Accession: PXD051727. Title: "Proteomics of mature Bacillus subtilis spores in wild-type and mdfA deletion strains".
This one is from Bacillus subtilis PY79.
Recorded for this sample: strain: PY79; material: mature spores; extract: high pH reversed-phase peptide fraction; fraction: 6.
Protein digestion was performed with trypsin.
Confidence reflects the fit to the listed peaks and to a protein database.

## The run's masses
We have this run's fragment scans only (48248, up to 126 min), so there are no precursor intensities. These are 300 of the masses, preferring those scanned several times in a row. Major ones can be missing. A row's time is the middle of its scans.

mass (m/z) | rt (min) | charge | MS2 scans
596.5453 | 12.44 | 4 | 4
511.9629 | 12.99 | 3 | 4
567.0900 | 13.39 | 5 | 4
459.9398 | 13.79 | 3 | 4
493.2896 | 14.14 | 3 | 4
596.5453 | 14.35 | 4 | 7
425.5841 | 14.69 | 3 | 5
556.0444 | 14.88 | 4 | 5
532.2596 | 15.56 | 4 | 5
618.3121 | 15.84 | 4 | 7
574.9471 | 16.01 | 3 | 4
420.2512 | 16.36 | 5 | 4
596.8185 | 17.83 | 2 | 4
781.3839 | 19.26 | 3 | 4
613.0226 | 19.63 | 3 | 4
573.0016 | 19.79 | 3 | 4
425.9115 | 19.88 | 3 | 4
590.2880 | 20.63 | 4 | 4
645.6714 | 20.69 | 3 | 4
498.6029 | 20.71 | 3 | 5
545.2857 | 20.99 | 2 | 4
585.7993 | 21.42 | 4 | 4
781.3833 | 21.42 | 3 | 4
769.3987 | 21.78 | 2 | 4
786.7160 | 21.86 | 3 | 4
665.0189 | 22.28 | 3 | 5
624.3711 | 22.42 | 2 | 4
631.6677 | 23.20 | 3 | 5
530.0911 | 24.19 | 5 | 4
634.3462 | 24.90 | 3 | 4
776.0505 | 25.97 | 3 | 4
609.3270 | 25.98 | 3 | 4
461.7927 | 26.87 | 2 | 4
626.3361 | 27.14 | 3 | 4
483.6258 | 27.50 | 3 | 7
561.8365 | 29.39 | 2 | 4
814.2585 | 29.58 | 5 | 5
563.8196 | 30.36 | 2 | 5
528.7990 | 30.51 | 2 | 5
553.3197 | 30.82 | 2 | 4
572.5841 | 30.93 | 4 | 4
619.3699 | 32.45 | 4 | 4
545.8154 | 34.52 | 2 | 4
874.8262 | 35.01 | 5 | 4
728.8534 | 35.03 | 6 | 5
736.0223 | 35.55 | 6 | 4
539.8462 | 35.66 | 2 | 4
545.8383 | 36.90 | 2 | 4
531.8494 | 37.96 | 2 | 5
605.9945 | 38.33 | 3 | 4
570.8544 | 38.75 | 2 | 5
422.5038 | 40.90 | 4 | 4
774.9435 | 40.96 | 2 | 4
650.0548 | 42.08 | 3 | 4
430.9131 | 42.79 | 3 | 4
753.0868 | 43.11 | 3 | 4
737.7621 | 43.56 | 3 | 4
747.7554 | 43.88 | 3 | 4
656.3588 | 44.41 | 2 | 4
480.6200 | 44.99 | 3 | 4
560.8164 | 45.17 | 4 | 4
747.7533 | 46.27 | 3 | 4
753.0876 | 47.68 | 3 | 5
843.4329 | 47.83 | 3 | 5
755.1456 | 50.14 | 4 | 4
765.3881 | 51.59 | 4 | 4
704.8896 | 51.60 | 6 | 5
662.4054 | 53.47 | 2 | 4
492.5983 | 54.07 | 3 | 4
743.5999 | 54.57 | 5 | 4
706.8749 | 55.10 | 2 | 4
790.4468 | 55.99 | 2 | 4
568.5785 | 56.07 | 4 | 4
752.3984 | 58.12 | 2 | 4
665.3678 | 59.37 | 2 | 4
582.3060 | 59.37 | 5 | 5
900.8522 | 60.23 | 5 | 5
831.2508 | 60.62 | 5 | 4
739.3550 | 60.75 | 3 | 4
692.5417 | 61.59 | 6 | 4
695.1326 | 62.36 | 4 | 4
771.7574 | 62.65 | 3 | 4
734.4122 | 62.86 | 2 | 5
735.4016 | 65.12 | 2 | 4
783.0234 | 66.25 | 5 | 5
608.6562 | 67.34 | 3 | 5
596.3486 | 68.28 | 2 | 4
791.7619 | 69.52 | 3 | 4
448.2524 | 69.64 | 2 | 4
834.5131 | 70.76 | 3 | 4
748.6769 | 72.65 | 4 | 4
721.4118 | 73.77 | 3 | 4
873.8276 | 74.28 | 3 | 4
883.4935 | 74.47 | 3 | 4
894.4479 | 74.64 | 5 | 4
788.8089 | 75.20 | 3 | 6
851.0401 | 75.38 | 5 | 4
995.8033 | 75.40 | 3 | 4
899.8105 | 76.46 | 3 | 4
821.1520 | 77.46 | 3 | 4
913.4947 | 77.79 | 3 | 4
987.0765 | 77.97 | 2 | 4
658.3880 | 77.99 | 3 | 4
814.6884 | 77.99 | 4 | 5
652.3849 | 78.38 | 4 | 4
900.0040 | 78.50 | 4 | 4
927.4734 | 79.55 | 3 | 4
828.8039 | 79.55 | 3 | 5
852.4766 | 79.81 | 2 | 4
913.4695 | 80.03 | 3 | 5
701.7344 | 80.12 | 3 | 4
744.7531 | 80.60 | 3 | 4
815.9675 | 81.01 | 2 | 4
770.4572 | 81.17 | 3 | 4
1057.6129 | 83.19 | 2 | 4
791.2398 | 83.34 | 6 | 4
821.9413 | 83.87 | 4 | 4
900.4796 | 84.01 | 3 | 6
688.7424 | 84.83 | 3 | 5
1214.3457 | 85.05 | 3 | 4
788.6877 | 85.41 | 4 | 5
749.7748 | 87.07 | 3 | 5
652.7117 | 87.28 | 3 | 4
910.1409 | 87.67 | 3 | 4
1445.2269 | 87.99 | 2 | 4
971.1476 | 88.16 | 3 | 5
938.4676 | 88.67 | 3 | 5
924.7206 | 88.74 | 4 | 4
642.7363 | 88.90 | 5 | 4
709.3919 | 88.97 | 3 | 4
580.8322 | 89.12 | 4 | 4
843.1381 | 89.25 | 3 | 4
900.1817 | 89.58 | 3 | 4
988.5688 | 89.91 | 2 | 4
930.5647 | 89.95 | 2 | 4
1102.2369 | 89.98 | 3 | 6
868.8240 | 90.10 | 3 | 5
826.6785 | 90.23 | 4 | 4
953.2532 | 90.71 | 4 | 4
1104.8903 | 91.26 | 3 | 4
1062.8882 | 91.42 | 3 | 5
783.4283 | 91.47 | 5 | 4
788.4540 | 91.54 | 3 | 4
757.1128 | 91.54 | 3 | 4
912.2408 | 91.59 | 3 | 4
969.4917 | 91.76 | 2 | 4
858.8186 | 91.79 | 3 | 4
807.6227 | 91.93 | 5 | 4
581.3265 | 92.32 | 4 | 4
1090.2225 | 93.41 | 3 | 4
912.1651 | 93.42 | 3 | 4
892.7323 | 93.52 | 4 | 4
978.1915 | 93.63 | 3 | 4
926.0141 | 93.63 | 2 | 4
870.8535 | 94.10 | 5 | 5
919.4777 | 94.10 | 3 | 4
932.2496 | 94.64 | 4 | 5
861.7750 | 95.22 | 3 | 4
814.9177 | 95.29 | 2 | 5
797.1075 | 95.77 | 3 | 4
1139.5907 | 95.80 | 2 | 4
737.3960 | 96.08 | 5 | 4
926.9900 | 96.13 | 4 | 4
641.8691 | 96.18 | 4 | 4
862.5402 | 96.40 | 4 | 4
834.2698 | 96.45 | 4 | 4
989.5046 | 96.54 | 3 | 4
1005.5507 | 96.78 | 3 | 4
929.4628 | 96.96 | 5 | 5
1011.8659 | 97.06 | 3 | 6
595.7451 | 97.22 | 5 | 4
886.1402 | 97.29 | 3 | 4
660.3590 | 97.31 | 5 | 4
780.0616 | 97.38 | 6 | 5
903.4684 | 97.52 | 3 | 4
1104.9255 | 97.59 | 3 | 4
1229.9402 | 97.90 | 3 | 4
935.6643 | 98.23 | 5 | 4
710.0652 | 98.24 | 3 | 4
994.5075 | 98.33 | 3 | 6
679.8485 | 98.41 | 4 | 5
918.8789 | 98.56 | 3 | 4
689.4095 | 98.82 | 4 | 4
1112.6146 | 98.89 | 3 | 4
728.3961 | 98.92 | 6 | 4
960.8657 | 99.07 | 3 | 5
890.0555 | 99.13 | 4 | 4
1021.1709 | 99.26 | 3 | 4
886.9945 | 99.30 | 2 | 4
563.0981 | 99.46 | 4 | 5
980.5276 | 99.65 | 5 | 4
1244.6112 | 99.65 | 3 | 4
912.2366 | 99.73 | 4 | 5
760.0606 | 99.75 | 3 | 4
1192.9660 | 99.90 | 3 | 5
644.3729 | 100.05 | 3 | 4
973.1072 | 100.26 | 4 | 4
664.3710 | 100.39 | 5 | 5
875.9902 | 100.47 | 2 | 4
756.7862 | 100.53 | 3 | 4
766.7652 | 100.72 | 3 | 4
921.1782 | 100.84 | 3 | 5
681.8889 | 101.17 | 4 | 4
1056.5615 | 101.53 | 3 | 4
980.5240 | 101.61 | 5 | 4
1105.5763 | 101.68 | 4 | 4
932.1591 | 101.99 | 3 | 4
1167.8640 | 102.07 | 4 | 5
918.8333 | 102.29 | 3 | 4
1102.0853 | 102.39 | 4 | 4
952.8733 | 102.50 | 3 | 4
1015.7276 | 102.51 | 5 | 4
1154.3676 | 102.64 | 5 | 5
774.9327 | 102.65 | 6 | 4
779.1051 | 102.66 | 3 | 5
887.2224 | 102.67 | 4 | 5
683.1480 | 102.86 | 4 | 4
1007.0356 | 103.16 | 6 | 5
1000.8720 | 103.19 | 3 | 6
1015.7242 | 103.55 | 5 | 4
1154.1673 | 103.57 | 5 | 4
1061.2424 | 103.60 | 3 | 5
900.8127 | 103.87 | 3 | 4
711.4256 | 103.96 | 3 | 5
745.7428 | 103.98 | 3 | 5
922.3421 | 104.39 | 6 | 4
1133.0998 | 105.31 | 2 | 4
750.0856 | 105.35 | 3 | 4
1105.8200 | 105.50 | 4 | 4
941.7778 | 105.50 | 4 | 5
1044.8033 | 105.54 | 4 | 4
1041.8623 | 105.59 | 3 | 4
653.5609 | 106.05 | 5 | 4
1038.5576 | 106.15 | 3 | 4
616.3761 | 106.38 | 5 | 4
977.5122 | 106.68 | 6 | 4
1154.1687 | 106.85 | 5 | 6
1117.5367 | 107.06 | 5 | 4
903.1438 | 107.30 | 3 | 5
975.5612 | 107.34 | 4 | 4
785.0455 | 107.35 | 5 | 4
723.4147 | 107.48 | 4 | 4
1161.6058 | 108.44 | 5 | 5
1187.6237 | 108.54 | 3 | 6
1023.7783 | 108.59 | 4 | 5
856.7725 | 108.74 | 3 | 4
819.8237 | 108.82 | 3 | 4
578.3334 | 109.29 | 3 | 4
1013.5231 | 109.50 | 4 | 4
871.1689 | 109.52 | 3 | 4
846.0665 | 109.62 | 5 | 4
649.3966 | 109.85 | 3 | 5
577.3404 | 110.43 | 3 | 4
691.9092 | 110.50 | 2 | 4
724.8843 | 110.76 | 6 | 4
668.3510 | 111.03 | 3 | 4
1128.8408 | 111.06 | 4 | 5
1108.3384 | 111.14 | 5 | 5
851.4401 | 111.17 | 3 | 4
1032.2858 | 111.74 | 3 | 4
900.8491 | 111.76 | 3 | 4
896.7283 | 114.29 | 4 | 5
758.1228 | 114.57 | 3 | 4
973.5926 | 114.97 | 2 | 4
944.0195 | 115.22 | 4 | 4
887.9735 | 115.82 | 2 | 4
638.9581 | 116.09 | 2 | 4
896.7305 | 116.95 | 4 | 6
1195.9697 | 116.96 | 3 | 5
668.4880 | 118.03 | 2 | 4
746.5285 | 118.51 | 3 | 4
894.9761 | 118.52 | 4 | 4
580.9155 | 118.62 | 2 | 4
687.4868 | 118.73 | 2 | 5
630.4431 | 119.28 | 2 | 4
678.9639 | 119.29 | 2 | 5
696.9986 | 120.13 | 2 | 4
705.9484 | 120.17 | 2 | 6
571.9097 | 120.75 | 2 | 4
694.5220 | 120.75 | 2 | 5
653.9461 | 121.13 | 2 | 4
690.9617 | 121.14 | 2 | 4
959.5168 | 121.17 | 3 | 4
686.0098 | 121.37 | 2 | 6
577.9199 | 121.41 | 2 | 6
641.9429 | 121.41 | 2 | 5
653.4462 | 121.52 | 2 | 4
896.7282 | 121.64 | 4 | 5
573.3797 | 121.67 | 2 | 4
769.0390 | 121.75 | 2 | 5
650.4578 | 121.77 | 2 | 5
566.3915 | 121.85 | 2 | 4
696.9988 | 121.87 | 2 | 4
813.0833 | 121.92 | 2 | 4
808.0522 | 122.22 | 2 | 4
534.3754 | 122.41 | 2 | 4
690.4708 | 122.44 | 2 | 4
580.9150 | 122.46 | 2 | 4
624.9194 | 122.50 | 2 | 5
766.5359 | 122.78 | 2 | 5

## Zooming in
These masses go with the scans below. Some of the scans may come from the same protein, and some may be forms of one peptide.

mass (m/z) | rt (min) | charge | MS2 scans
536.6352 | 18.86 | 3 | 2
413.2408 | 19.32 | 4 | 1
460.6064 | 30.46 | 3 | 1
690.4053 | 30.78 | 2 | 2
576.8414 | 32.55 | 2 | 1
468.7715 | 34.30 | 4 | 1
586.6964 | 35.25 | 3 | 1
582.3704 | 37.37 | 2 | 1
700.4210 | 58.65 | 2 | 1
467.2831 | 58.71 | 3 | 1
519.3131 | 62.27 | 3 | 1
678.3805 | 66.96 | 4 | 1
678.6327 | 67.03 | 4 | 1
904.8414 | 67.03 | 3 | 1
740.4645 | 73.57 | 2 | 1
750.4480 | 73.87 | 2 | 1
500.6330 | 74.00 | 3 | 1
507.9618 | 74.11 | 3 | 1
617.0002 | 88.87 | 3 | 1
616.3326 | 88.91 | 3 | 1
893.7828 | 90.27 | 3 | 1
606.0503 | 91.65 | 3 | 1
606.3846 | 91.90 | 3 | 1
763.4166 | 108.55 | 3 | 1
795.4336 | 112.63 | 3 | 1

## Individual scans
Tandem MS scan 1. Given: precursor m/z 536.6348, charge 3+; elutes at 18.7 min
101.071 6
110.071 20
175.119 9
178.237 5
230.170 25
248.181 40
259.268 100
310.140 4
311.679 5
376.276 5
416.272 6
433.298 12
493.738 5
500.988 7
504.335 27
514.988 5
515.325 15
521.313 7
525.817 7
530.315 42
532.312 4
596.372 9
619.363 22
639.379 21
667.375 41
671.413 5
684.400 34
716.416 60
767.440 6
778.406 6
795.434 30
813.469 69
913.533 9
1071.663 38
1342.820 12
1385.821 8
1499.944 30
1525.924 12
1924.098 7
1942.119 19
Top hit: (+229.16)-SVNHQPPDAGK(+229.16)
Match probability: 99%
Fragment matches:
101.071 6 imm(Q)
110.071 20 imm(H)
175.119 9 unassigned
178.237 5 unassigned
230.170 25 cleaved tag
248.181 40 unassigned
259.268 100 unassigned
310.140 4 internal PPD
311.679 5 unassigned
376.276 5 y1
416.272 6 b2
433.298 12 y2
493.738 5 unassigned
500.988 7 unassigned
504.335 27 y3
514.988 5 unassigned
515.325 15 unassigned
521.313 7 unassigned
525.817 7 unassigned
530.315 42 b3
532.312 4 unassigned
596.372 9 unassigned
619.363 22 y4
639.379 21 a4
667.375 41 b4
671.413 5 unassigned
684.400 34 unassigned
716.416 60 y5
767.440 6 a5
778.406 6 b5-NH3
795.434 30 b5
813.469 69 y6
913.533 9 unassigned
1071.663 38 unassigned
1342.820 12 unassigned
1385.821 8 unassigned
1499.944 30 unassigned
1525.924 12 unassigned
1924.098 7 unassigned
1942.119 19 unassigned

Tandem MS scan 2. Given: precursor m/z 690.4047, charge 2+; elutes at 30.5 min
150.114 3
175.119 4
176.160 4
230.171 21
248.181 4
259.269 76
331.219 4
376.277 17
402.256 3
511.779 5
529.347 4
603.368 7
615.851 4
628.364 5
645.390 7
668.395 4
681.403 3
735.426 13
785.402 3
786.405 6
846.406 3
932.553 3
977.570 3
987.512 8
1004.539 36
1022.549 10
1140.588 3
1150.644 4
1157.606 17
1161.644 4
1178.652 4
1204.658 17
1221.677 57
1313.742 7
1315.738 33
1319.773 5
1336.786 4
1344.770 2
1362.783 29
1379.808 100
Top hit: (+229.16)-TASRPFDK(+229.16)
Match probability: 99%
Fragment matches:
150.114 3 unassigned
175.119 4 unassigned
176.160 4 unassigned
230.171 21 cleaved tag
248.181 4 unassigned
259.269 76 unassigned
331.219 4 b1
376.277 17 y1
402.256 3 b2
511.779 5 unassigned
529.347 4 unassigned
603.368 7 unassigned
615.851 4 unassigned
628.364 5 b4-NH3
645.390 7 b4
668.395 4 unassigned
681.403 3 prec-H2O^2
735.426 13 y4
785.402 3 unassigned
786.405 6 unassigned
846.406 3 unassigned
932.553 3 unassigned
977.570 3 unassigned
987.512 8 b7-NH3
1004.539 36 b7
1022.549 10 unassigned
1140.588 3 unassigned
1150.644 4 unassigned
1157.606 17 unassigned
1161.644 4 unassigned
1178.652 4 unassigned
1204.658 17 unassigned
1221.677 57 unassigned
1313.742 7 unassigned
1315.738 33 unassigned
1319.773 5 unassigned
1336.786 4 unassigned
1344.770 2 unassigned
1362.783 29 unassigned
1379.808 100 prec

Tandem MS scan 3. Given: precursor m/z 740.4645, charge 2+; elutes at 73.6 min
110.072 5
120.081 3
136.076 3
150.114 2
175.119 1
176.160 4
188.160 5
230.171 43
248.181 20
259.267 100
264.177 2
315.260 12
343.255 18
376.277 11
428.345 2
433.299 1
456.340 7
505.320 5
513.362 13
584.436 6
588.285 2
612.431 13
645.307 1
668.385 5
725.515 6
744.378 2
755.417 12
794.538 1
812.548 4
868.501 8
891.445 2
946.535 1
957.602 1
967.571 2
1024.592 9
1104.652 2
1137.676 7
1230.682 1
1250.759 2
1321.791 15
Top hit: (+229.16)-LIGVISYEK(+229.16)
Match probability: 99%
Fragment matches:
110.072 5 unassigned
120.081 3 unassigned
136.076 3 imm(Y)
150.114 2 unassigned
175.119 1 unassigned
176.160 4 unassigned
188.160 5 unassigned
230.171 43 cleaved tag
248.181 20 unassigned
259.267 100 unassigned
264.177 2 unassigned
315.260 12 a1
343.255 18 b1
376.277 11 y1
428.345 2 a2
433.299 1 unassigned
456.340 7 b2
505.320 5 y2
513.362 13 b3
584.436 6 a4
588.285 2 unassigned
612.431 13 b4
645.307 1 unassigned
668.385 5 y3
725.515 6 b5
744.378 2 unassigned
755.417 12 y4
794.538 1 b6-H2O
812.548 4 b6
868.501 8 y5
891.445 2 unassigned
946.535 1 unassigned
957.602 1 b7-H2O
967.571 2 y6
1024.592 9 y7
1104.652 2 b8
1137.676 7 y8
1230.682 1 unassigned
1250.759 2 unassigned
1321.791 15 unassigned

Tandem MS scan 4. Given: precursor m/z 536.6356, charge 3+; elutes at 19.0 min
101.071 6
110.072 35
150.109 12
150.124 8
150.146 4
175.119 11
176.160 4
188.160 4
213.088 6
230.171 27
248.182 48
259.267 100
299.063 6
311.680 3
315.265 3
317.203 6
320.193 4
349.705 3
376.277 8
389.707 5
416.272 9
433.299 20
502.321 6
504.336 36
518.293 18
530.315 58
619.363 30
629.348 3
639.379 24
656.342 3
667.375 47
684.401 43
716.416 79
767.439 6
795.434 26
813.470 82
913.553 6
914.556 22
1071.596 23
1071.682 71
The same precursor as scan 1 and at about the same time. Recurring here: that scan's b4, b5, y1, y2, y3, y4, y5 and y6.
Top hit: (+229.16)-SVNHQPPDAGK(+229.16)
Match probability: 99%
Fragment matches:
101.071 6 imm(Q)
110.072 35 imm(H)
150.109 12 unassigned
150.124 8 unassigned
150.146 4 unassigned
175.119 11 unassigned
176.160 4 unassigned
188.160 4 unassigned
213.088 6 internal PD
230.171 27 cleaved tag
248.182 48 unassigned
259.267 100 unassigned
299.063 6 unassigned
311.680 3 unassigned
315.265 3 unassigned
317.203 6 b1
320.193 4 unassigned
349.705 3 y5-H2O^2
376.277 8 y1
389.707 5 b5-NH3^2
416.272 9 b2
433.299 20 y2
502.321 6 a3
504.336 36 y3
518.293 18 unassigned
530.315 58 b3
619.363 30 y4
629.348 3 unassigned
639.379 24 a4
656.342 3 unassigned
667.375 47 b4
684.401 43 unassigned
716.416 79 y5
767.439 6 a5
795.434 26 b5
813.470 82 y6
913.553 6 unassigned
914.556 22 unassigned
1071.596 23 unassigned
1071.682 71 unassigned

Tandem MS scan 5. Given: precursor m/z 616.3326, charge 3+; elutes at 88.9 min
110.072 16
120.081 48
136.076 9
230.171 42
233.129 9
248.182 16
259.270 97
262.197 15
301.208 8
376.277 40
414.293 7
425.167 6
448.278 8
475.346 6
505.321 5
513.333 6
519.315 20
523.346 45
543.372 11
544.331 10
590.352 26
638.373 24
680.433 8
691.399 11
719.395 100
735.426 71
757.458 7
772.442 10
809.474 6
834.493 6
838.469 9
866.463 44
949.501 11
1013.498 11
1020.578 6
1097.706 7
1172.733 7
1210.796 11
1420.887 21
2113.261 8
Top hit: (+229.16)-AFAAEFM(+15.99)VPDFK(+229.16)
Match probability: 99%
Fragment matches:
110.072 16 unassigned
120.081 48 imm(F)
136.076 9 unassigned
230.171 42 cleaved tag
233.129 9 unassigned
248.182 16 unassigned
259.270 97 unassigned
262.197 15 unassigned
301.208 8 b1
376.277 40 y1
414.293 7 unassigned
425.167 6 unassigned
448.278 8 b2
475.346 6 unassigned
505.321 5 unassigned
513.333 6 unassigned
519.315 20 b3
523.346 45 y2
543.372 11 unassigned
544.331 10 unassigned
590.352 26 b4
638.373 24 y3
680.433 8 unassigned
691.399 11 a5
719.395 100 b5
735.426 71 y4
757.458 7 unassigned
772.442 10 unassigned
809.474 6 unassigned
834.493 6 y5
838.469 9 a6
866.463 44 b6
949.501 11 b7-CH4SO
1013.498 11 b7
1020.578 6 unassigned
1097.706 7 unassigned
1172.733 7 unassigned
1210.796 11 unassigned
1420.887 21 unassigned
2113.261 8 unassigned

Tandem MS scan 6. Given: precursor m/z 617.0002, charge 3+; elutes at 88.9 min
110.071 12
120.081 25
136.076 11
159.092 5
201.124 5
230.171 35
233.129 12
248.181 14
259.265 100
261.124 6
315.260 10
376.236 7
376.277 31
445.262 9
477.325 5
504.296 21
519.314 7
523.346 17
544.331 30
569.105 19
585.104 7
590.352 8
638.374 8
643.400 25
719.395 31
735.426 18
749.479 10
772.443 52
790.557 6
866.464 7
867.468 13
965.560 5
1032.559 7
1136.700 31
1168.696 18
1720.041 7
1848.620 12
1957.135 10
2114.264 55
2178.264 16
Top hit: (+229.16)-AFAAEFM(+15.99)VPDFK(+229.16) isolated at M+2
Match probability: 99%
Fragment matches:
110.071 12 unassigned
120.081 25 imm(F)
136.076 11 unassigned
159.092 5 unassigned
201.124 5 unassigned
230.171 35 cleaved tag
233.129 12 unassigned
248.181 14 unassigned
259.265 100 unassigned
261.124 6 unassigned
315.260 10 unassigned
376.236 7 unassigned
376.277 31 y1
445.262 9 unassigned
477.325 5 unassigned
504.296 21 unassigned
519.314 7 b3
523.346 17 y2
544.331 30 unassigned
569.105 19 unassigned
585.104 7 unassigned
590.352 8 b4
638.374 8 y3
643.400 25 unassigned
719.395 31 b5
735.426 18 y4
749.479 10 unassigned
772.443 52 unassigned
790.557 6 unassigned
866.464 7 b6
867.468 13 b6 iso1
965.560 5 unassigned
1032.559 7 unassigned
1136.700 31 unassigned
1168.696 18 unassigned
1720.041 7 unassigned
1848.620 12 unassigned
1957.135 10 unassigned
2114.264 55 unassigned
2178.264 16 unassigned

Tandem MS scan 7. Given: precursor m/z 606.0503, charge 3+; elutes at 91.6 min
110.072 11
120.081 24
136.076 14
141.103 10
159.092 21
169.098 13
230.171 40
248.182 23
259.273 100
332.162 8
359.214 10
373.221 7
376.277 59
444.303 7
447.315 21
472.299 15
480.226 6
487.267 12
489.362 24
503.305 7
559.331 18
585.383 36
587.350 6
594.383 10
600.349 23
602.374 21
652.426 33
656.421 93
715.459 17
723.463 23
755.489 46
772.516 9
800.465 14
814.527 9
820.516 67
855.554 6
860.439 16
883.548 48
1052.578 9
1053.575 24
Top hit: (+229.16)-EILAVQIPAYIK(+229.16)
Match probability: 99%
Fragment matches:
110.072 11 unassigned
120.081 24 unassigned
136.076 14 imm(Y)
141.103 10 internal PA-CO
159.092 21 unassigned
169.098 13 internal PA
230.171 40 cleaved tag
248.182 23 unassigned
259.273 100 unassigned
332.162 8 internal PAY
359.214 10 b1
373.221 7 unassigned
376.277 59 y1
444.303 7 a2
447.315 21 unassigned
472.299 15 b2
480.226 6 unassigned
487.267 12 unassigned
489.362 24 y2
503.305 7 unassigned
559.331 18 unassigned
585.383 36 b3
587.350 6 unassigned
594.383 10 unassigned
600.349 23 unassigned
602.374 21 unassigned
652.426 33 y3
656.421 93 b4
715.459 17 unassigned
723.463 23 y4
755.489 46 b5
772.516 9 unassigned
800.465 14 unassigned
814.527 9 unassigned
820.516 67 y5
855.554 6 a6
860.439 16 unassigned
883.548 48 b6
1052.578 9 unassigned
1053.575 24 unassigned

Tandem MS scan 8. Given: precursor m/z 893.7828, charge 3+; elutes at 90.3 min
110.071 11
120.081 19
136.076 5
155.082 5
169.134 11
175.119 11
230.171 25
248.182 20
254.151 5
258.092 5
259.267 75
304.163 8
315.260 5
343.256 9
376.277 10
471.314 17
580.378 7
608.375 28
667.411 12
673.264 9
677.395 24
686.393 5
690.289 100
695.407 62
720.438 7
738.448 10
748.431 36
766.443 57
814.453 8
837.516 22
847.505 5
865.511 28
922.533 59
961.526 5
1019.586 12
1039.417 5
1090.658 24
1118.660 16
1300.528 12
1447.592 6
Top hit: (+229.16)-LQHSAVGPVLFGGFSFDPC(+57.02)EER isolated at M+1
Match probability: 99%
Fragment matches:
110.071 11 imm(H)
120.081 19 imm(F)
136.076 5 unassigned
155.082 5 internal GP
169.134 11 unassigned
175.119 11 y1
230.171 25 cleaved tag
248.182 20 unassigned
254.151 5 internal VGP
258.092 5 internal PC(+57.02)
259.267 75 unassigned
304.163 8 y2
315.260 5 a1
343.256 9 b1
376.277 10 unassigned
471.314 17 b2
580.378 7 a3
608.375 28 b3
667.411 12 a4
673.264 9 y5-NH3
677.395 24 b4-H2O
686.393 5 unassigned
690.289 100 y5
695.407 62 b4
720.438 7 unassigned
738.448 10 a5
748.431 36 b5-H2O
766.443 57 b5
814.453 8 unassigned
837.516 22 a6
847.505 5 b6-H2O
865.511 28 b6
922.533 59 b7
961.526 5 unassigned
1019.586 12 b8
1039.417 5 y8
1090.658 24 a9
1118.660 16 b9
1300.528 12 y11
1447.592 6 y12

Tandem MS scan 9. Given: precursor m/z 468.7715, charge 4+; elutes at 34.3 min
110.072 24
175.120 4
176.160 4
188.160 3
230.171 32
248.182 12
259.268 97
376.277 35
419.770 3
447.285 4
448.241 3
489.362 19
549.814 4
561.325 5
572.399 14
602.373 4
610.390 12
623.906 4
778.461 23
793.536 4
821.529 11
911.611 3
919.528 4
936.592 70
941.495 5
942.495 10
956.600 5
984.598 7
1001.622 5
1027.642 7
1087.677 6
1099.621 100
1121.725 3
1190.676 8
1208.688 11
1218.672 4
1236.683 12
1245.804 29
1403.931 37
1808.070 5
Top hit: (+229.16)-K(+229.16)YAYDHM(+15.99)IK(+229.16)
Match probability: 99%
Fragment matches:
110.072 24 imm(H)
175.120 4 unassigned
176.160 4 unassigned
188.160 3 unassigned
230.171 32 cleaved tag
248.182 12 unassigned
259.268 97 unassigned
376.277 35 y1
419.770 3 unassigned
447.285 4 unassigned
448.241 3 unassigned
489.362 19 y2
549.814 4 unassigned
561.325 5 unassigned
572.399 14 y3-CH4SO
602.373 4 unassigned
610.390 12 unassigned
623.906 4 unassigned
778.461 23 unassigned
793.536 4 a3
821.529 11 b3
911.611 3 unassigned
919.528 4 unassigned
936.592 70 unassigned
941.495 5 unassigned
942.495 10 unassigned
956.600 5 a4
984.598 7 b4
1001.622 5 unassigned
1027.642 7 unassigned
1087.677 6 unassigned
1099.621 100 b5
1121.725 3 unassigned
1190.676 8 unassigned
1208.688 11 a6
1218.672 4 b6-H2O
1236.683 12 b6
1245.804 29 unassigned
1403.931 37 unassigned
1808.070 5 unassigned

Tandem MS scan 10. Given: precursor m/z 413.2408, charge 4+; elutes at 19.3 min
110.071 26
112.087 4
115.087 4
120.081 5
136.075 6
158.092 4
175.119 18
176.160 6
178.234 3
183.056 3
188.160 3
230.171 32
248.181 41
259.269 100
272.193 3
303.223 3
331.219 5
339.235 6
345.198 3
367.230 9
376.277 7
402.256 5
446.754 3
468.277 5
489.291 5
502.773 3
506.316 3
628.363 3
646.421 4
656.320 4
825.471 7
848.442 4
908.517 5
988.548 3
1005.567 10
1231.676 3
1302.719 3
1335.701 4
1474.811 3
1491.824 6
Compared with scan 2, the neutral mass is about 270.14 Da heavier. Recurring here: that scan's b1 and b2. Shifted by that mass: scan 2's y1 to 646.421 (y3 here), y4 to 1005.567 (y6 here).
Top hit: (+229.16)-TASRPFDK(+229.16)NR
Match probability: 99%
Fragment matches:
110.071 26 unassigned
112.087 4 imm(R-NH3)
115.087 4 unassigned
120.081 5 imm(F)
136.075 6 unassigned
158.092 4 y1-NH3
175.119 18 y1
176.160 6 unassigned
178.234 3 unassigned
183.056 3 unassigned
188.160 3 unassigned
230.171 32 cleaved tag
248.181 41 unassigned
259.269 100 unassigned
272.193 3 unassigned
303.223 3 a1
331.219 5 b1
339.235 6 unassigned
345.198 3 unassigned
367.230 9 unassigned
376.277 7 unassigned
402.256 5 b2
446.754 3 unassigned
468.277 5 unassigned
489.291 5 b3
502.773 3 b7^2
506.316 3 unassigned
628.363 3 b4-NH3
646.421 4 y3
656.320 4 unassigned
825.471 7 unassigned
848.442 4 unassigned
908.517 5 y5
988.548 3 y6-NH3
1005.567 10 y6
1231.676 3 y8-NH3
1302.719 3 y9-NH3
1335.701 4 unassigned
1474.811 3 unassigned
1491.824 6 unassigned

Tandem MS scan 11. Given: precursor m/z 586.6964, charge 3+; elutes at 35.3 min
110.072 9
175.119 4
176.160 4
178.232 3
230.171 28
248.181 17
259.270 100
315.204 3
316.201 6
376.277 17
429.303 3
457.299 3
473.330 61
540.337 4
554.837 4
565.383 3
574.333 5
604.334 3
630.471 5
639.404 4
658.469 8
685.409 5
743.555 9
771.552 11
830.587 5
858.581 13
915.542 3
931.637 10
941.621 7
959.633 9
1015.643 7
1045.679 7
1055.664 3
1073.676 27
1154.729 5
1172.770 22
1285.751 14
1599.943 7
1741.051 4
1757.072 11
Top hit: (+229.16)-K(+229.16)ALSTNPDPK(+229.16)
Match probability: 99%
Fragment matches:
110.072 9 unassigned
175.119 4 unassigned
176.160 4 unassigned
178.232 3 unassigned
230.171 28 cleaved tag
248.181 17 unassigned
259.270 100 unassigned
315.204 3 unassigned
316.201 6 unassigned
376.277 17 y1
429.303 3 unassigned
457.299 3 unassigned
473.330 61 y2
540.337 4 unassigned
554.837 4 unassigned
565.383 3 unassigned
574.333 5 unassigned
604.334 3 unassigned
630.471 5 a2
639.404 4 unassigned
658.469 8 b2
685.409 5 y4
743.555 9 a3
771.552 11 b3
830.587 5 a4
858.581 13 b4
915.542 3 unassigned
931.637 10 a5
941.621 7 b5-H2O
959.633 9 b5
1015.643 7 unassigned
1045.679 7 a6
1055.664 3 b6-H2O
1073.676 27 b6
1154.729 5 unassigned
1172.770 22 unassigned
1285.751 14 b8
1599.943 7 unassigned
1741.051 4 unassigned
1757.072 11 unassigned

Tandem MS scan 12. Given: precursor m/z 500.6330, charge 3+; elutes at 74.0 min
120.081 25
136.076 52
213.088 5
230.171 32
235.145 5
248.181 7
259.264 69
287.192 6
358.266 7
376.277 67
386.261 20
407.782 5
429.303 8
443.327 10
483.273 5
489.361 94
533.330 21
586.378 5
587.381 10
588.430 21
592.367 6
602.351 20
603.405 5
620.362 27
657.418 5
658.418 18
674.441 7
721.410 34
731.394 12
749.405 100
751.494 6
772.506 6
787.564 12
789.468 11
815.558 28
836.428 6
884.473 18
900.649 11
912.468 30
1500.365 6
Top hit: (+229.16)-GVFSEYVLK(+229.16)
Match probability: 99%
Fragment matches:
120.081 25 imm(F)
136.076 52 imm(Y)
213.088 5 unassigned
230.171 32 cleaved tag
235.145 5 unassigned
248.181 7 unassigned
259.264 69 unassigned
287.192 6 b1
358.266 7 a2
376.277 67 y1
386.261 20 b2
407.782 5 unassigned
429.303 8 unassigned
443.327 10 unassigned
483.273 5 unassigned
489.361 94 y2
533.330 21 b3
586.378 5 unassigned
587.381 10 unassigned
588.430 21 y3
592.367 6 a4
602.351 20 b4-H2O
603.405 5 unassigned
620.362 27 b4
657.418 5 unassigned
658.418 18 unassigned
674.441 7 unassigned
721.410 34 a5
731.394 12 b5-H2O
749.405 100 b5
751.494 6 y4
772.506 6 unassigned
787.564 12 unassigned
789.468 11 unassigned
815.558 28 unassigned
836.428 6 unassigned
884.473 18 a6
900.649 11 unassigned
912.468 30 b6
1500.365 6 unassigned

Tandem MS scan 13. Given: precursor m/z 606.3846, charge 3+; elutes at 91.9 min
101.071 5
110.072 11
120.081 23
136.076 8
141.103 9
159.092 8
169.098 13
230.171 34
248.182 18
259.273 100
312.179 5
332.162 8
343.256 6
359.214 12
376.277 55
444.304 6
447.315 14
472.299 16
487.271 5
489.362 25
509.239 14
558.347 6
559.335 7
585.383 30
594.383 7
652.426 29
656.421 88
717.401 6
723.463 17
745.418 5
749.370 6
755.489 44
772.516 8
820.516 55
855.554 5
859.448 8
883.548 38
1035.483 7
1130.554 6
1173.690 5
Top hit: (+229.16)-EILAVQIPAYIK(+229.16) isolated at M+1
Match probability: 99%
Fragment matches:
101.071 5 imm(Q)
110.072 11 unassigned
120.081 23 unassigned
136.076 8 imm(Y)
141.103 9 internal PA-CO
159.092 8 unassigned
169.098 13 internal PA
230.171 34 cleaved tag
248.182 18 unassigned
259.273 100 unassigned
312.179 5 unassigned
332.162 8 internal PAY
343.256 6 unassigned
359.214 12 b1
376.277 55 y1
444.304 6 a2
447.315 14 unassigned
472.299 16 b2
487.271 5 unassigned
489.362 25 y2
509.239 14 unassigned
558.347 6 unassigned
559.335 7 unassigned
585.383 30 b3
594.383 7 unassigned
652.426 29 y3
656.421 88 b4
717.401 6 unassigned
723.463 17 y4
745.418 5 unassigned
749.370 6 unassigned
755.489 44 b5
772.516 8 unassigned
820.516 55 y5
855.554 5 a6
859.448 8 unassigned
883.548 38 b6
1035.483 7 unassigned
1130.554 6 unassigned
1173.690 5 unassigned

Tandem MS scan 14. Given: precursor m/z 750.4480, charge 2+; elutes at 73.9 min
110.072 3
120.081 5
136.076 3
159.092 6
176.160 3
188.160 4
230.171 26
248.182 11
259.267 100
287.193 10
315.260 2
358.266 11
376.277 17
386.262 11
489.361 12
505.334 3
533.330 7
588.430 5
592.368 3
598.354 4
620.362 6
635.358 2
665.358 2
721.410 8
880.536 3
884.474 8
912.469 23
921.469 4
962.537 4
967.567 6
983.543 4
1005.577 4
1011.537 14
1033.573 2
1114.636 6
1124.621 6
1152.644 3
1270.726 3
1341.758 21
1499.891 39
The same neutral mass as scan 12, at another charge and at about the same time. Recurring here: that scan's b1, b2, b3, b4, b6, y1, y2 and y3.
Top hit: (+229.16)-GVFSEYVLK(+229.16)
Match probability: 99%
Fragment matches:
110.072 3 unassigned
120.081 5 imm(F)
136.076 3 imm(Y)
159.092 6 unassigned
176.160 3 unassigned
188.160 4 unassigned
230.171 26 cleaved tag
248.182 11 unassigned
259.267 100 unassigned
287.193 10 b1
315.260 2 unassigned
358.266 11 a2
376.277 17 y1
386.262 11 b2
489.361 12 y2
505.334 3 a3
533.330 7 b3
588.430 5 y3
592.368 3 a4
598.354 4 y8-H2O^2
620.362 6 b4
635.358 2 unassigned
665.358 2 unassigned
721.410 8 unassigned
880.536 3 y5
884.474 8 a6
912.469 23 b6
921.469 4 unassigned
962.537 4 unassigned
967.567 6 y6
983.543 4 a7
1005.577 4 unassigned
1011.537 14 b7
1033.573 2 unassigned
1114.636 6 y7
1124.621 6 b8
1152.644 3 unassigned
1270.726 3 unassigned
1341.758 21 unassigned
1499.891 39 prec

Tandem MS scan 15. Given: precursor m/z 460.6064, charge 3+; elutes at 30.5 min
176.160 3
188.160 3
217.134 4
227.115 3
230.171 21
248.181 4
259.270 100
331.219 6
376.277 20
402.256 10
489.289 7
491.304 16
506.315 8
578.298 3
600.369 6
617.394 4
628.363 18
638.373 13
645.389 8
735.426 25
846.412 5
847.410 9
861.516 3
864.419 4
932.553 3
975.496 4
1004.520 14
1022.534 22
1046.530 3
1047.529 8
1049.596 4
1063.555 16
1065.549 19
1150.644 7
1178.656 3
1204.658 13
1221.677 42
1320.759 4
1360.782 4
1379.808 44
Same neutral mass as scan 2, in a different charge state and at about the same time. The peaks in common include scan 2's b1, b2, b4, y1 and y4.
Top hit: (+229.16)-TASRPFDK(+229.16)
Match probability: 99%
Fragment matches:
176.160 3 unassigned
188.160 3 unassigned
217.134 4 unassigned
227.115 3 unassigned
230.171 21 cleaved tag
248.181 4 unassigned
259.270 100 unassigned
331.219 6 b1
376.277 20 y1
402.256 10 b2
489.289 7 b3
491.304 16 y2
506.315 8 unassigned
578.298 3 unassigned
600.369 6 unassigned
617.394 4 a4
628.363 18 b4-NH3
638.373 13 y3
645.389 8 b4
735.426 25 y4
846.412 5 unassigned
847.410 9 unassigned
861.516 3 unassigned
864.419 4 unassigned
932.553 3 unassigned
975.496 4 unassigned
1004.520 14 unassigned
1022.534 22 unassigned
1046.530 3 unassigned
1047.529 8 unassigned
1049.596 4 y7
1063.555 16 unassigned
1065.549 19 unassigned
1150.644 7 unassigned
1178.656 3 unassigned
1204.658 13 unassigned
1221.677 42 unassigned
1320.759 4 unassigned
1360.782 4 unassigned
1379.808 44 prec

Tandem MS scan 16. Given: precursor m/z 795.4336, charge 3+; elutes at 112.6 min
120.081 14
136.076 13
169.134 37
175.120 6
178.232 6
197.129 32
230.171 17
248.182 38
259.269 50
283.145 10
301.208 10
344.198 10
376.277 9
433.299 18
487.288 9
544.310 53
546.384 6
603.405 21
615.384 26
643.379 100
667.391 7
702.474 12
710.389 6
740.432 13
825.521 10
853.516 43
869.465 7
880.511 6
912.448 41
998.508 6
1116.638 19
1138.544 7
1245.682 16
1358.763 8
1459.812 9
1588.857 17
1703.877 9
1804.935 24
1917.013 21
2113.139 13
Top hit: (+229.16)-FFWSDPESELTIVGLGK(+229.16) isolated at M+1
Match probability: 99%
Fragment matches:
120.081 14 imm(F)
136.076 13 unassigned
169.134 37 unassigned
175.120 6 unassigned
178.232 6 unassigned
197.129 32 unassigned
230.171 17 cleaved tag
248.182 38 unassigned
259.269 50 unassigned
283.145 10 unassigned
301.208 10 unassigned
344.198 10 unassigned
376.277 9 y1
433.299 18 y2
487.288 9 unassigned
544.310 53 unassigned
546.384 6 y3
603.405 21 y4
615.384 26 unassigned
643.379 100 unassigned
667.391 7 unassigned
702.474 12 y5
710.389 6 b3
740.432 13 unassigned
825.521 10 unassigned
853.516 43 unassigned
869.465 7 unassigned
880.511 6 unassigned
912.448 41 b5
998.508 6 unassigned
1116.638 19 unassigned
1138.544 7 b7
1245.682 16 unassigned
1358.763 8 unassigned
1459.812 9 unassigned
1588.857 17 unassigned
1703.877 9 unassigned
1804.935 24 unassigned
1917.013 21 unassigned
2113.139 13 unassigned

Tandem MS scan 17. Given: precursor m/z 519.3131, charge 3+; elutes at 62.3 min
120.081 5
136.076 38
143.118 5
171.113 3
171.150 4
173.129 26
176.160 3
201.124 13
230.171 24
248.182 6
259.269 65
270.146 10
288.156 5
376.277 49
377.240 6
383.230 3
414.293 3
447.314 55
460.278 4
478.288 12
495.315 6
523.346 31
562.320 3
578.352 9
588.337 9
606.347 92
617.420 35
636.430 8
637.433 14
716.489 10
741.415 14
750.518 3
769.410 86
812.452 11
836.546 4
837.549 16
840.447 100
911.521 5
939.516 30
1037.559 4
Top hit: (+229.16)-FTQYAVVAAK(+229.16)
Match probability: 99%
Fragment matches:
120.081 5 imm(F)
136.076 38 imm(Y)
143.118 5 internal AV-CO
171.113 3 internal AV
171.150 4 unassigned
173.129 26 unassigned
176.160 3 unassigned
201.124 13 unassigned
230.171 24 cleaved tag
248.182 6 unassigned
259.269 65 unassigned
270.146 10 unassigned
288.156 5 unassigned
376.277 49 y1
377.240 6 b1
383.230 3 unassigned
414.293 3 unassigned
447.314 55 y2
460.278 4 b2-H2O
478.288 12 b2
495.315 6 unassigned
523.346 31 unassigned
562.320 3 unassigned
578.352 9 a3
588.337 9 b3-H2O
606.347 92 b3
617.420 35 y4
636.430 8 unassigned
637.433 14 unassigned
716.489 10 y5
741.415 14 a4
750.518 3 unassigned
769.410 86 b4
812.452 11 a5
836.546 4 unassigned
837.549 16 unassigned
840.447 100 b5
911.521 5 a6
939.516 30 b6
1037.559 4 unassigned

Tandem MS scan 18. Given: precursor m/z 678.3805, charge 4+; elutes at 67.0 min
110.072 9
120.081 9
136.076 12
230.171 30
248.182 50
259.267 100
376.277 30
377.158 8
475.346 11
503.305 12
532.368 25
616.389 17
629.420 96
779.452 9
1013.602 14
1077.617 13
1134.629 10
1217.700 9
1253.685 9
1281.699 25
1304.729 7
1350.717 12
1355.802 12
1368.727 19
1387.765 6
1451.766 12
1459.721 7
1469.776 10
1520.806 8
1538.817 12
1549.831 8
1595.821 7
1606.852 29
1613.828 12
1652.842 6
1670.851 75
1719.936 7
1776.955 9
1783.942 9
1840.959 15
Top hit: (+229.16)-K(+229.16)VM(+15.99)EDGFSTSGGLGAGLPGVK(+229.16)
Match probability: 99%
Fragment matches:
110.072 9 unassigned
120.081 9 imm(F)
136.076 12 unassigned
230.171 30 cleaved tag
248.182 50 unassigned
259.267 100 unassigned
376.277 30 y1
377.158 8 unassigned
475.346 11 y2
503.305 12 unassigned
532.368 25 y3
616.389 17 unassigned
629.420 96 y4
779.452 9 unassigned
1013.602 14 b5-CH4SO
1077.617 13 unassigned
1134.629 10 b6
1217.700 9 b7-CH4SO
1253.685 9 unassigned
1281.699 25 b7
1304.729 7 b8-CH4SO
1350.717 12 b8-H2O
1355.802 12 unassigned
1368.727 19 b8
1387.765 6 unassigned
1451.766 12 b9-H2O
1459.721 7 unassigned
1469.776 10 b9
1520.806 8 unassigned
1538.817 12 unassigned
1549.831 8 b11-CH4SO
1595.821 7 b11-H2O
1606.852 29 b12-CH4SO
1613.828 12 b11
1652.842 6 b12-H2O
1670.851 75 b12
1719.936 7 b13-CH4SO
1776.955 9 b14-CH4SO
1783.942 9 b13
1840.959 15 b14

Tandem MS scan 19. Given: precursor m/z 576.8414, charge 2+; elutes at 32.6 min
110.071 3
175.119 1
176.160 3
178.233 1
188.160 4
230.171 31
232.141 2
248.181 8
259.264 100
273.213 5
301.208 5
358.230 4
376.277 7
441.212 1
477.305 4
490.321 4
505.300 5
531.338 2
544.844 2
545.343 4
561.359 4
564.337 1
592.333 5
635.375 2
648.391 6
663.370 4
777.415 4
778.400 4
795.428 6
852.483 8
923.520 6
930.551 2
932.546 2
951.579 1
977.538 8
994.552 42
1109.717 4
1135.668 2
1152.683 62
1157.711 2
Top hit: (+229.16)-AGFSANK(+229.16)
Match probability: 99%
Fragment matches:
110.071 3 unassigned
175.119 1 unassigned
176.160 3 unassigned
178.233 1 unassigned
188.160 4 unassigned
230.171 31 cleaved tag
232.141 2 unassigned
248.181 8 unassigned
259.264 100 unassigned
273.213 5 a1
301.208 5 b1
358.230 4 b2
376.277 7 y1
441.212 1 unassigned
477.305 4 a3
490.321 4 y2
505.300 5 b3
531.338 2 unassigned
544.844 2 unassigned
545.343 4 unassigned
561.359 4 y3
564.337 1 a4
592.333 5 b4
635.375 2 a5
648.391 6 y4
663.370 4 b5
777.415 4 b6
778.400 4 unassigned
795.428 6 unassigned
852.483 8 y6
923.520 6 unassigned
930.551 2 unassigned
932.546 2 unassigned
951.579 1 unassigned
977.538 8 unassigned
994.552 42 unassigned
1109.717 4 unassigned
1135.668 2 unassigned
1152.683 62 prec
1157.711 2 unassigned

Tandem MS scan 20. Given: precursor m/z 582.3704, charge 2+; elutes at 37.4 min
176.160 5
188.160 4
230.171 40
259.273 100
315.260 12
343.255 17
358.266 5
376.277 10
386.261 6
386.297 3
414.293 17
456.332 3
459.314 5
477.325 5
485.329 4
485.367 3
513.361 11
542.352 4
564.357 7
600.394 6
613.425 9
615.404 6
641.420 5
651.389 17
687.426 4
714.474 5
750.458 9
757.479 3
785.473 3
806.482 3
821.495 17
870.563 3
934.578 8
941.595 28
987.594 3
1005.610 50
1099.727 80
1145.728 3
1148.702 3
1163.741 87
Top hit: (+229.16)-LAVSSTK(+229.16)
Match probability: 90%
Fragment matches:
176.160 5 unassigned
188.160 4 unassigned
230.171 40 cleaved tag
259.273 100 unassigned
315.260 12 a1
343.255 17 b1
358.266 5 y1-H2O
376.277 10 y1
386.261 6 unassigned
386.297 3 a2
414.293 17 b2
456.332 3 unassigned
459.314 5 y2-H2O
477.325 5 y2
485.329 4 unassigned
485.367 3 a3
513.361 11 b3
542.352 4 unassigned
564.357 7 y3
600.394 6 b4
613.425 9 unassigned
615.404 6 unassigned
641.420 5 unassigned
651.389 17 y4
687.426 4 b5
714.474 5 unassigned
750.458 9 y5
757.479 3 unassigned
785.473 3 unassigned
806.482 3 unassigned
821.495 17 y6
870.563 3 unassigned
934.578 8 unassigned
941.595 28 unassigned
987.594 3 unassigned
1005.610 50 unassigned
1099.727 80 unassigned
1145.728 3 unassigned
1148.702 3 unassigned
1163.741 87 prec

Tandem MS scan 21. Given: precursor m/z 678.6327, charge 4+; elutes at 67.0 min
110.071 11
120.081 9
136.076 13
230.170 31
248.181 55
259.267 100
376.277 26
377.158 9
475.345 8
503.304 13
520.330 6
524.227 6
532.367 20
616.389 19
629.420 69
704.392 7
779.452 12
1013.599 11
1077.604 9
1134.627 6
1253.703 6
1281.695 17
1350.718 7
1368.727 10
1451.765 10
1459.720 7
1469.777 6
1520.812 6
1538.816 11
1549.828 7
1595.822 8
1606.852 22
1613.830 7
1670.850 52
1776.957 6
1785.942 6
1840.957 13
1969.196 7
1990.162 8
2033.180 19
Top hit: (+229.16)-K(+229.16)VM(+15.99)EDGFSTSGGLGAGLPGVK(+229.16) isolated at M+1
Match probability: 99%
Fragment matches:
110.071 11 unassigned
120.081 9 imm(F)
136.076 13 unassigned
230.170 31 cleaved tag
248.181 55 unassigned
259.267 100 unassigned
376.277 26 y1
377.158 9 unassigned
475.345 8 y2
503.304 13 unassigned
520.330 6 unassigned
524.227 6 unassigned
532.367 20 y3
616.389 19 unassigned
629.420 69 y4
704.392 7 unassigned
779.452 12 unassigned
1013.599 11 unassigned
1077.604 9 b5
1134.627 6 b6
1253.703 6 a7
1281.695 17 b7
1350.718 7 b8-H2O
1368.727 10 b8
1451.765 10 b9-H2O
1459.720 7 unassigned
1469.777 6 b9
1520.812 6 unassigned
1538.816 11 unassigned
1549.828 7 b11-CH4SO
1595.822 8 b11-H2O
1606.852 22 b12-CH4SO
1613.830 7 b11
1670.850 52 b12
1776.957 6 b14-CH4SO
1785.942 6 unassigned
1840.957 13 b14
1969.196 7 unassigned
1990.162 8 unassigned
2033.180 19 unassigned

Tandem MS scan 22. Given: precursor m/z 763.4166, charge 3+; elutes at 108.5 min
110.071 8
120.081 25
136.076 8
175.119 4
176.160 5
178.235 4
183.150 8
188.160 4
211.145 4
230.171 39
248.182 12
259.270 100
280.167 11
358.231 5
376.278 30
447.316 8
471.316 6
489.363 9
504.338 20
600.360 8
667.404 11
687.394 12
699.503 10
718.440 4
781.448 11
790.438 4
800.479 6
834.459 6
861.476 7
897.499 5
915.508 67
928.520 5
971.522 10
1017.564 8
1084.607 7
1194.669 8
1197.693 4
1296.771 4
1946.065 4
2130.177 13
Top hit: (+229.16)-QIESLDPLSFFNYGAK(+229.16) isolated at M+1
Match probability: 90%
Fragment matches:
110.071 8 unassigned
120.081 25 imm(F)
136.076 8 imm(Y)
175.119 4 unassigned
176.160 5 unassigned
178.235 4 unassigned
183.150 8 internal PL-CO
188.160 4 unassigned
211.145 4 internal PL
230.171 39 cleaved tag
248.182 12 unassigned
259.270 100 unassigned
280.167 11 unassigned
358.231 5 b1
376.278 30 y1
447.316 8 y2
471.316 6 b2
489.363 9 unassigned
504.338 20 y3
600.360 8 b3
667.404 11 y4
687.394 12 b4
699.503 10 unassigned
718.440 4 unassigned
781.448 11 y5
790.438 4 unassigned
800.479 6 b5
834.459 6 unassigned
861.476 7 unassigned
897.499 5 b6-H2O
915.508 67 b6
928.520 5 y6
971.522 10 unassigned
1017.564 8 unassigned
1084.607 7 unassigned
1194.669 8 b9-H2O
1197.693 4 unassigned
1296.771 4 unassigned
1946.065 4 unassigned
2130.177 13 unassigned

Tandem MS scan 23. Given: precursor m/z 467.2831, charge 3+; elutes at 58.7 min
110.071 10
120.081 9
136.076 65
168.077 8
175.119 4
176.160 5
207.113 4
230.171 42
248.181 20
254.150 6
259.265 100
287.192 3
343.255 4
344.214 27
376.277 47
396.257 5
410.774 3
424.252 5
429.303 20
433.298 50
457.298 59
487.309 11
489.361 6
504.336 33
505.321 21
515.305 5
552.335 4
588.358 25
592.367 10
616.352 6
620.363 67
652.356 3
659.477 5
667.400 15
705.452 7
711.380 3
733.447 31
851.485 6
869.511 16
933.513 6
Top hit: (+229.16)-NIYLYAGK(+229.16)
Match probability: 99%
Fragment matches:
110.071 10 unassigned
120.081 9 unassigned
136.076 65 imm(Y)
168.077 8 unassigned
175.119 4 unassigned
176.160 5 unassigned
207.113 4 unassigned
230.171 42 cleaved tag
248.181 20 unassigned
254.150 6 unassigned
259.265 100 unassigned
287.192 3 unassigned
343.255 4 unassigned
344.214 27 b1
376.277 47 y1
396.257 5 unassigned
410.774 3 unassigned
424.252 5 unassigned
429.303 20 a2
433.298 50 y2
457.298 59 b2
487.309 11 y3-NH3
489.361 6 unassigned
504.336 33 y3
505.321 21 unassigned
515.305 5 unassigned
552.335 4 unassigned
588.358 25 unassigned
592.367 10 a3
616.352 6 unassigned
620.363 67 b3
652.356 3 unassigned
659.477 5 unassigned
667.400 15 y4
705.452 7 a4
711.380 3 unassigned
733.447 31 b4
851.485 6 unassigned
869.511 16 unassigned
933.513 6 unassigned

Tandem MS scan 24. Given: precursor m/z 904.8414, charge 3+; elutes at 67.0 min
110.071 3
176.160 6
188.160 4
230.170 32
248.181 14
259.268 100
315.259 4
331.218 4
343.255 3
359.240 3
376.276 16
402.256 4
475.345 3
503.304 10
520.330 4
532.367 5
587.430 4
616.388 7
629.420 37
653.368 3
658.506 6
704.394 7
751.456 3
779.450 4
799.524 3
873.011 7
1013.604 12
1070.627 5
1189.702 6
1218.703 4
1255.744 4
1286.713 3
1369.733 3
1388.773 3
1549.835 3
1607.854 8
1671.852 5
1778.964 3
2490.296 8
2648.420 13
Top hit: (+229.16)-K(+229.16)VM(+15.99)EDGFSTSGGLGAGLPGVK(+229.16) isolated at M+2
Match probability: 90%
Fragment matches:
110.071 3 unassigned
176.160 6 unassigned
188.160 4 unassigned
230.170 32 cleaved tag
248.181 14 unassigned
259.268 100 unassigned
315.259 4 unassigned
331.218 4 unassigned
343.255 3 unassigned
359.240 3 unassigned
376.276 16 y1
402.256 4 unassigned
475.345 3 y2
503.304 10 unassigned
520.330 4 unassigned
532.367 5 y3
587.430 4 b1
616.388 7 unassigned
629.420 37 y4
653.368 3 unassigned
658.506 6 a2
704.394 7 unassigned
751.456 3 unassigned
779.450 4 unassigned
799.524 3 y6
873.011 7 unassigned
1013.604 12 b5-CH4SO
1070.627 5 b6-CH4SO
1189.702 6 unassigned
1218.703 4 unassigned
1255.744 4 unassigned
1286.713 3 unassigned
1369.733 3 unassigned
1388.773 3 unassigned
1549.835 3 b11-CH4SO
1607.854 8 unassigned
1671.852 5 unassigned
1778.964 3 unassigned
2490.296 8 unassigned
2648.420 13 unassigned

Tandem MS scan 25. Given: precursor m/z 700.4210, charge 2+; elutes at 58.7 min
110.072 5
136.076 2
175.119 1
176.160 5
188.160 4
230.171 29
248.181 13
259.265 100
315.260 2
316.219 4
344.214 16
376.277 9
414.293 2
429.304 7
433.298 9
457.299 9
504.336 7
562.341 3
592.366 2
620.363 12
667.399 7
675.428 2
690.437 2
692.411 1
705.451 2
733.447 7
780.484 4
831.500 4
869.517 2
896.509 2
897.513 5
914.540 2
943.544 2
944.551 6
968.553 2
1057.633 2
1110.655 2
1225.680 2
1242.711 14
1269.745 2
The same neutral mass as scan 23, at another charge and at about the same time. The peaks in common include scan 23's b1, b2, b3, b4, y1, y2, y3 and y4.
Top hit: (+229.16)-NIYLYAGK(+229.16)
Match probability: 99%
Fragment matches:
110.072 5 unassigned
136.076 2 imm(Y)
175.119 1 unassigned
176.160 5 unassigned
188.160 4 unassigned
230.171 29 cleaved tag
248.181 13 unassigned
259.265 100 unassigned
315.260 2 unassigned
316.219 4 a1
344.214 16 b1
376.277 9 y1
414.293 2 unassigned
429.304 7 a2
433.298 9 y2
457.299 9 b2
504.336 7 y3
562.341 3 unassigned
592.366 2 a3
620.363 12 b3
667.399 7 y4
675.428 2 unassigned
690.437 2 unassigned
692.411 1 unassigned
705.451 2 a4
733.447 7 b4
780.484 4 y5
831.500 4 unassigned
869.517 2 unassigned
896.509 2 b5
897.513 5 unassigned
914.540 2 unassigned
943.544 2 y6
944.551 6 unassigned
968.553 2 unassigned
1057.633 2 unassigned
1110.655 2 unassigned
1225.680 2 unassigned
1242.711 14 unassigned
1269.745 2 unassigned

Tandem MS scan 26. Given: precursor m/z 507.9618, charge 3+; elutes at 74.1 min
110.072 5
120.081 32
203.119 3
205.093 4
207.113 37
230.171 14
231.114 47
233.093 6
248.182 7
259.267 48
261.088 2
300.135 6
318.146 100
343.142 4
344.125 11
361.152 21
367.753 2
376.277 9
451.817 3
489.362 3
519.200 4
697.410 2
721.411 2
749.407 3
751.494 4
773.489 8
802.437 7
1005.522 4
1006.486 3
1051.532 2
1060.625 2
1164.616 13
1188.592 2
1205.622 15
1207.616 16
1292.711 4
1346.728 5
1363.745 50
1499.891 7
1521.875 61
Top hit: unknown

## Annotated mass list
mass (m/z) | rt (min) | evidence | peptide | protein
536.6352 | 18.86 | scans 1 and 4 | (+229.16)-SVNHQPPDAGK(+229.16) | pdaA
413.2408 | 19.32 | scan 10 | (+229.16)-TASRPFDK(+229.16)NR | fabF
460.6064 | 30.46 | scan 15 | (+229.16)-TASRPFDK(+229.16) | fabF
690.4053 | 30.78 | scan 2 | (+229.16)-TASRPFDK(+229.16) | fabF
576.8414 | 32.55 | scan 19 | (+229.16)-AGFSANK(+229.16) | fabF
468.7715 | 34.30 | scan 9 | (+229.16)-K(+229.16)YAYDHM(+15.99)IK(+229.16) | pdaA
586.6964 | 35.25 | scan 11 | (+229.16)-K(+229.16)ALSTNPDPK(+229.16) | fabF
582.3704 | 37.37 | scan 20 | (+229.16)-LAVSSTK(+229.16) | fabF
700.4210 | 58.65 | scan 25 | (+229.16)-NIYLYAGK(+229.16) | rsbT
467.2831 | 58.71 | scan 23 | (+229.16)-NIYLYAGK(+229.16) | rsbT
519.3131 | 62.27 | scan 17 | (+229.16)-FTQYAVVAAK(+229.16) | fabF
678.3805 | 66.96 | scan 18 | (+229.16)-K(+229.16)VM(+15.99)EDGFSTSGGLGAGLPGVK(+229.16) | rsbT
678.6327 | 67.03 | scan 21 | (+229.16)-K(+229.16)VM(+15.99)EDGFSTSGGLGAGLPGVK(+229.16) isolated at M+1 | rsbT
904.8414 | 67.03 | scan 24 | (+229.16)-K(+229.16)VM(+15.99)EDGFSTSGGLGAGLPGVK(+229.16) isolated at M+2 | rsbT
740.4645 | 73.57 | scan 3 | (+229.16)-LIGVISYEK(+229.16) | yqkA
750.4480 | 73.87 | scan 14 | (+229.16)-GVFSEYVLK(+229.16) | pdaA
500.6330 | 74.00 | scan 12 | (+229.16)-GVFSEYVLK(+229.16) | pdaA
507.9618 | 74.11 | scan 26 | not assigned | -
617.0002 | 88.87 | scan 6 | (+229.16)-AFAAEFM(+15.99)VPDFK(+229.16) isolated at M+2 | menF
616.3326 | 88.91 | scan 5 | (+229.16)-AFAAEFM(+15.99)VPDFK(+229.16) | menF
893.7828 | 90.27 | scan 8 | (+229.16)-LQHSAVGPVLFGGFSFDPC(+57.02)EER isolated at M+1 | menF
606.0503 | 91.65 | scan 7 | (+229.16)-EILAVQIPAYIK(+229.16) | yqkA
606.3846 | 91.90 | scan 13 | (+229.16)-EILAVQIPAYIK(+229.16) isolated at M+1 | yqkA
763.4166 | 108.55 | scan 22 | (+229.16)-QIESLDPLSFFNYGAK(+229.16) isolated at M+1 | -
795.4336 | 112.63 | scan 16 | (+229.16)-FFWSDPESELTIVGLGK(+229.16) isolated at M+1 | menF

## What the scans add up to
- Scans 1, 4, 9, 12 and 14: 3 peptides of Peptidoglycan-N-acetylmuramic acid deacetylase PdaA (pdaA, O34928). These scans cover residues 36-46, 167-175 and 203-211 of its 263 residues.
- Scans 2, 10, 11, 15, 17, 19 and 20: 6 peptides of 3-oxoacyl-[acyl-carrier-protein] synthase 2 (fabF, O34340). These scans cover residues 74-83, 201-226 and 329-335 of its 413 residues.
- Scans 3, 7 and 13: 2 peptides of UPF0157 protein YqkA (yqkA, P54564). These scans cover residues 15-26 and 62-70 of its 343 residues.
- Scans 5, 6, 8 and 16: 3 peptides of Isochorismate synthase MenF (menF, P23973). These scans cover residues 56-72, 109-130 and 179-190 of its 471 residues.
- Scans 18, 21, 23, 24 and 25: 2 peptides of Serine/threonine-protein kinase RsbT (rsbT, P42411). These scans cover residues 49-56 and 88-108 of its 133 residues.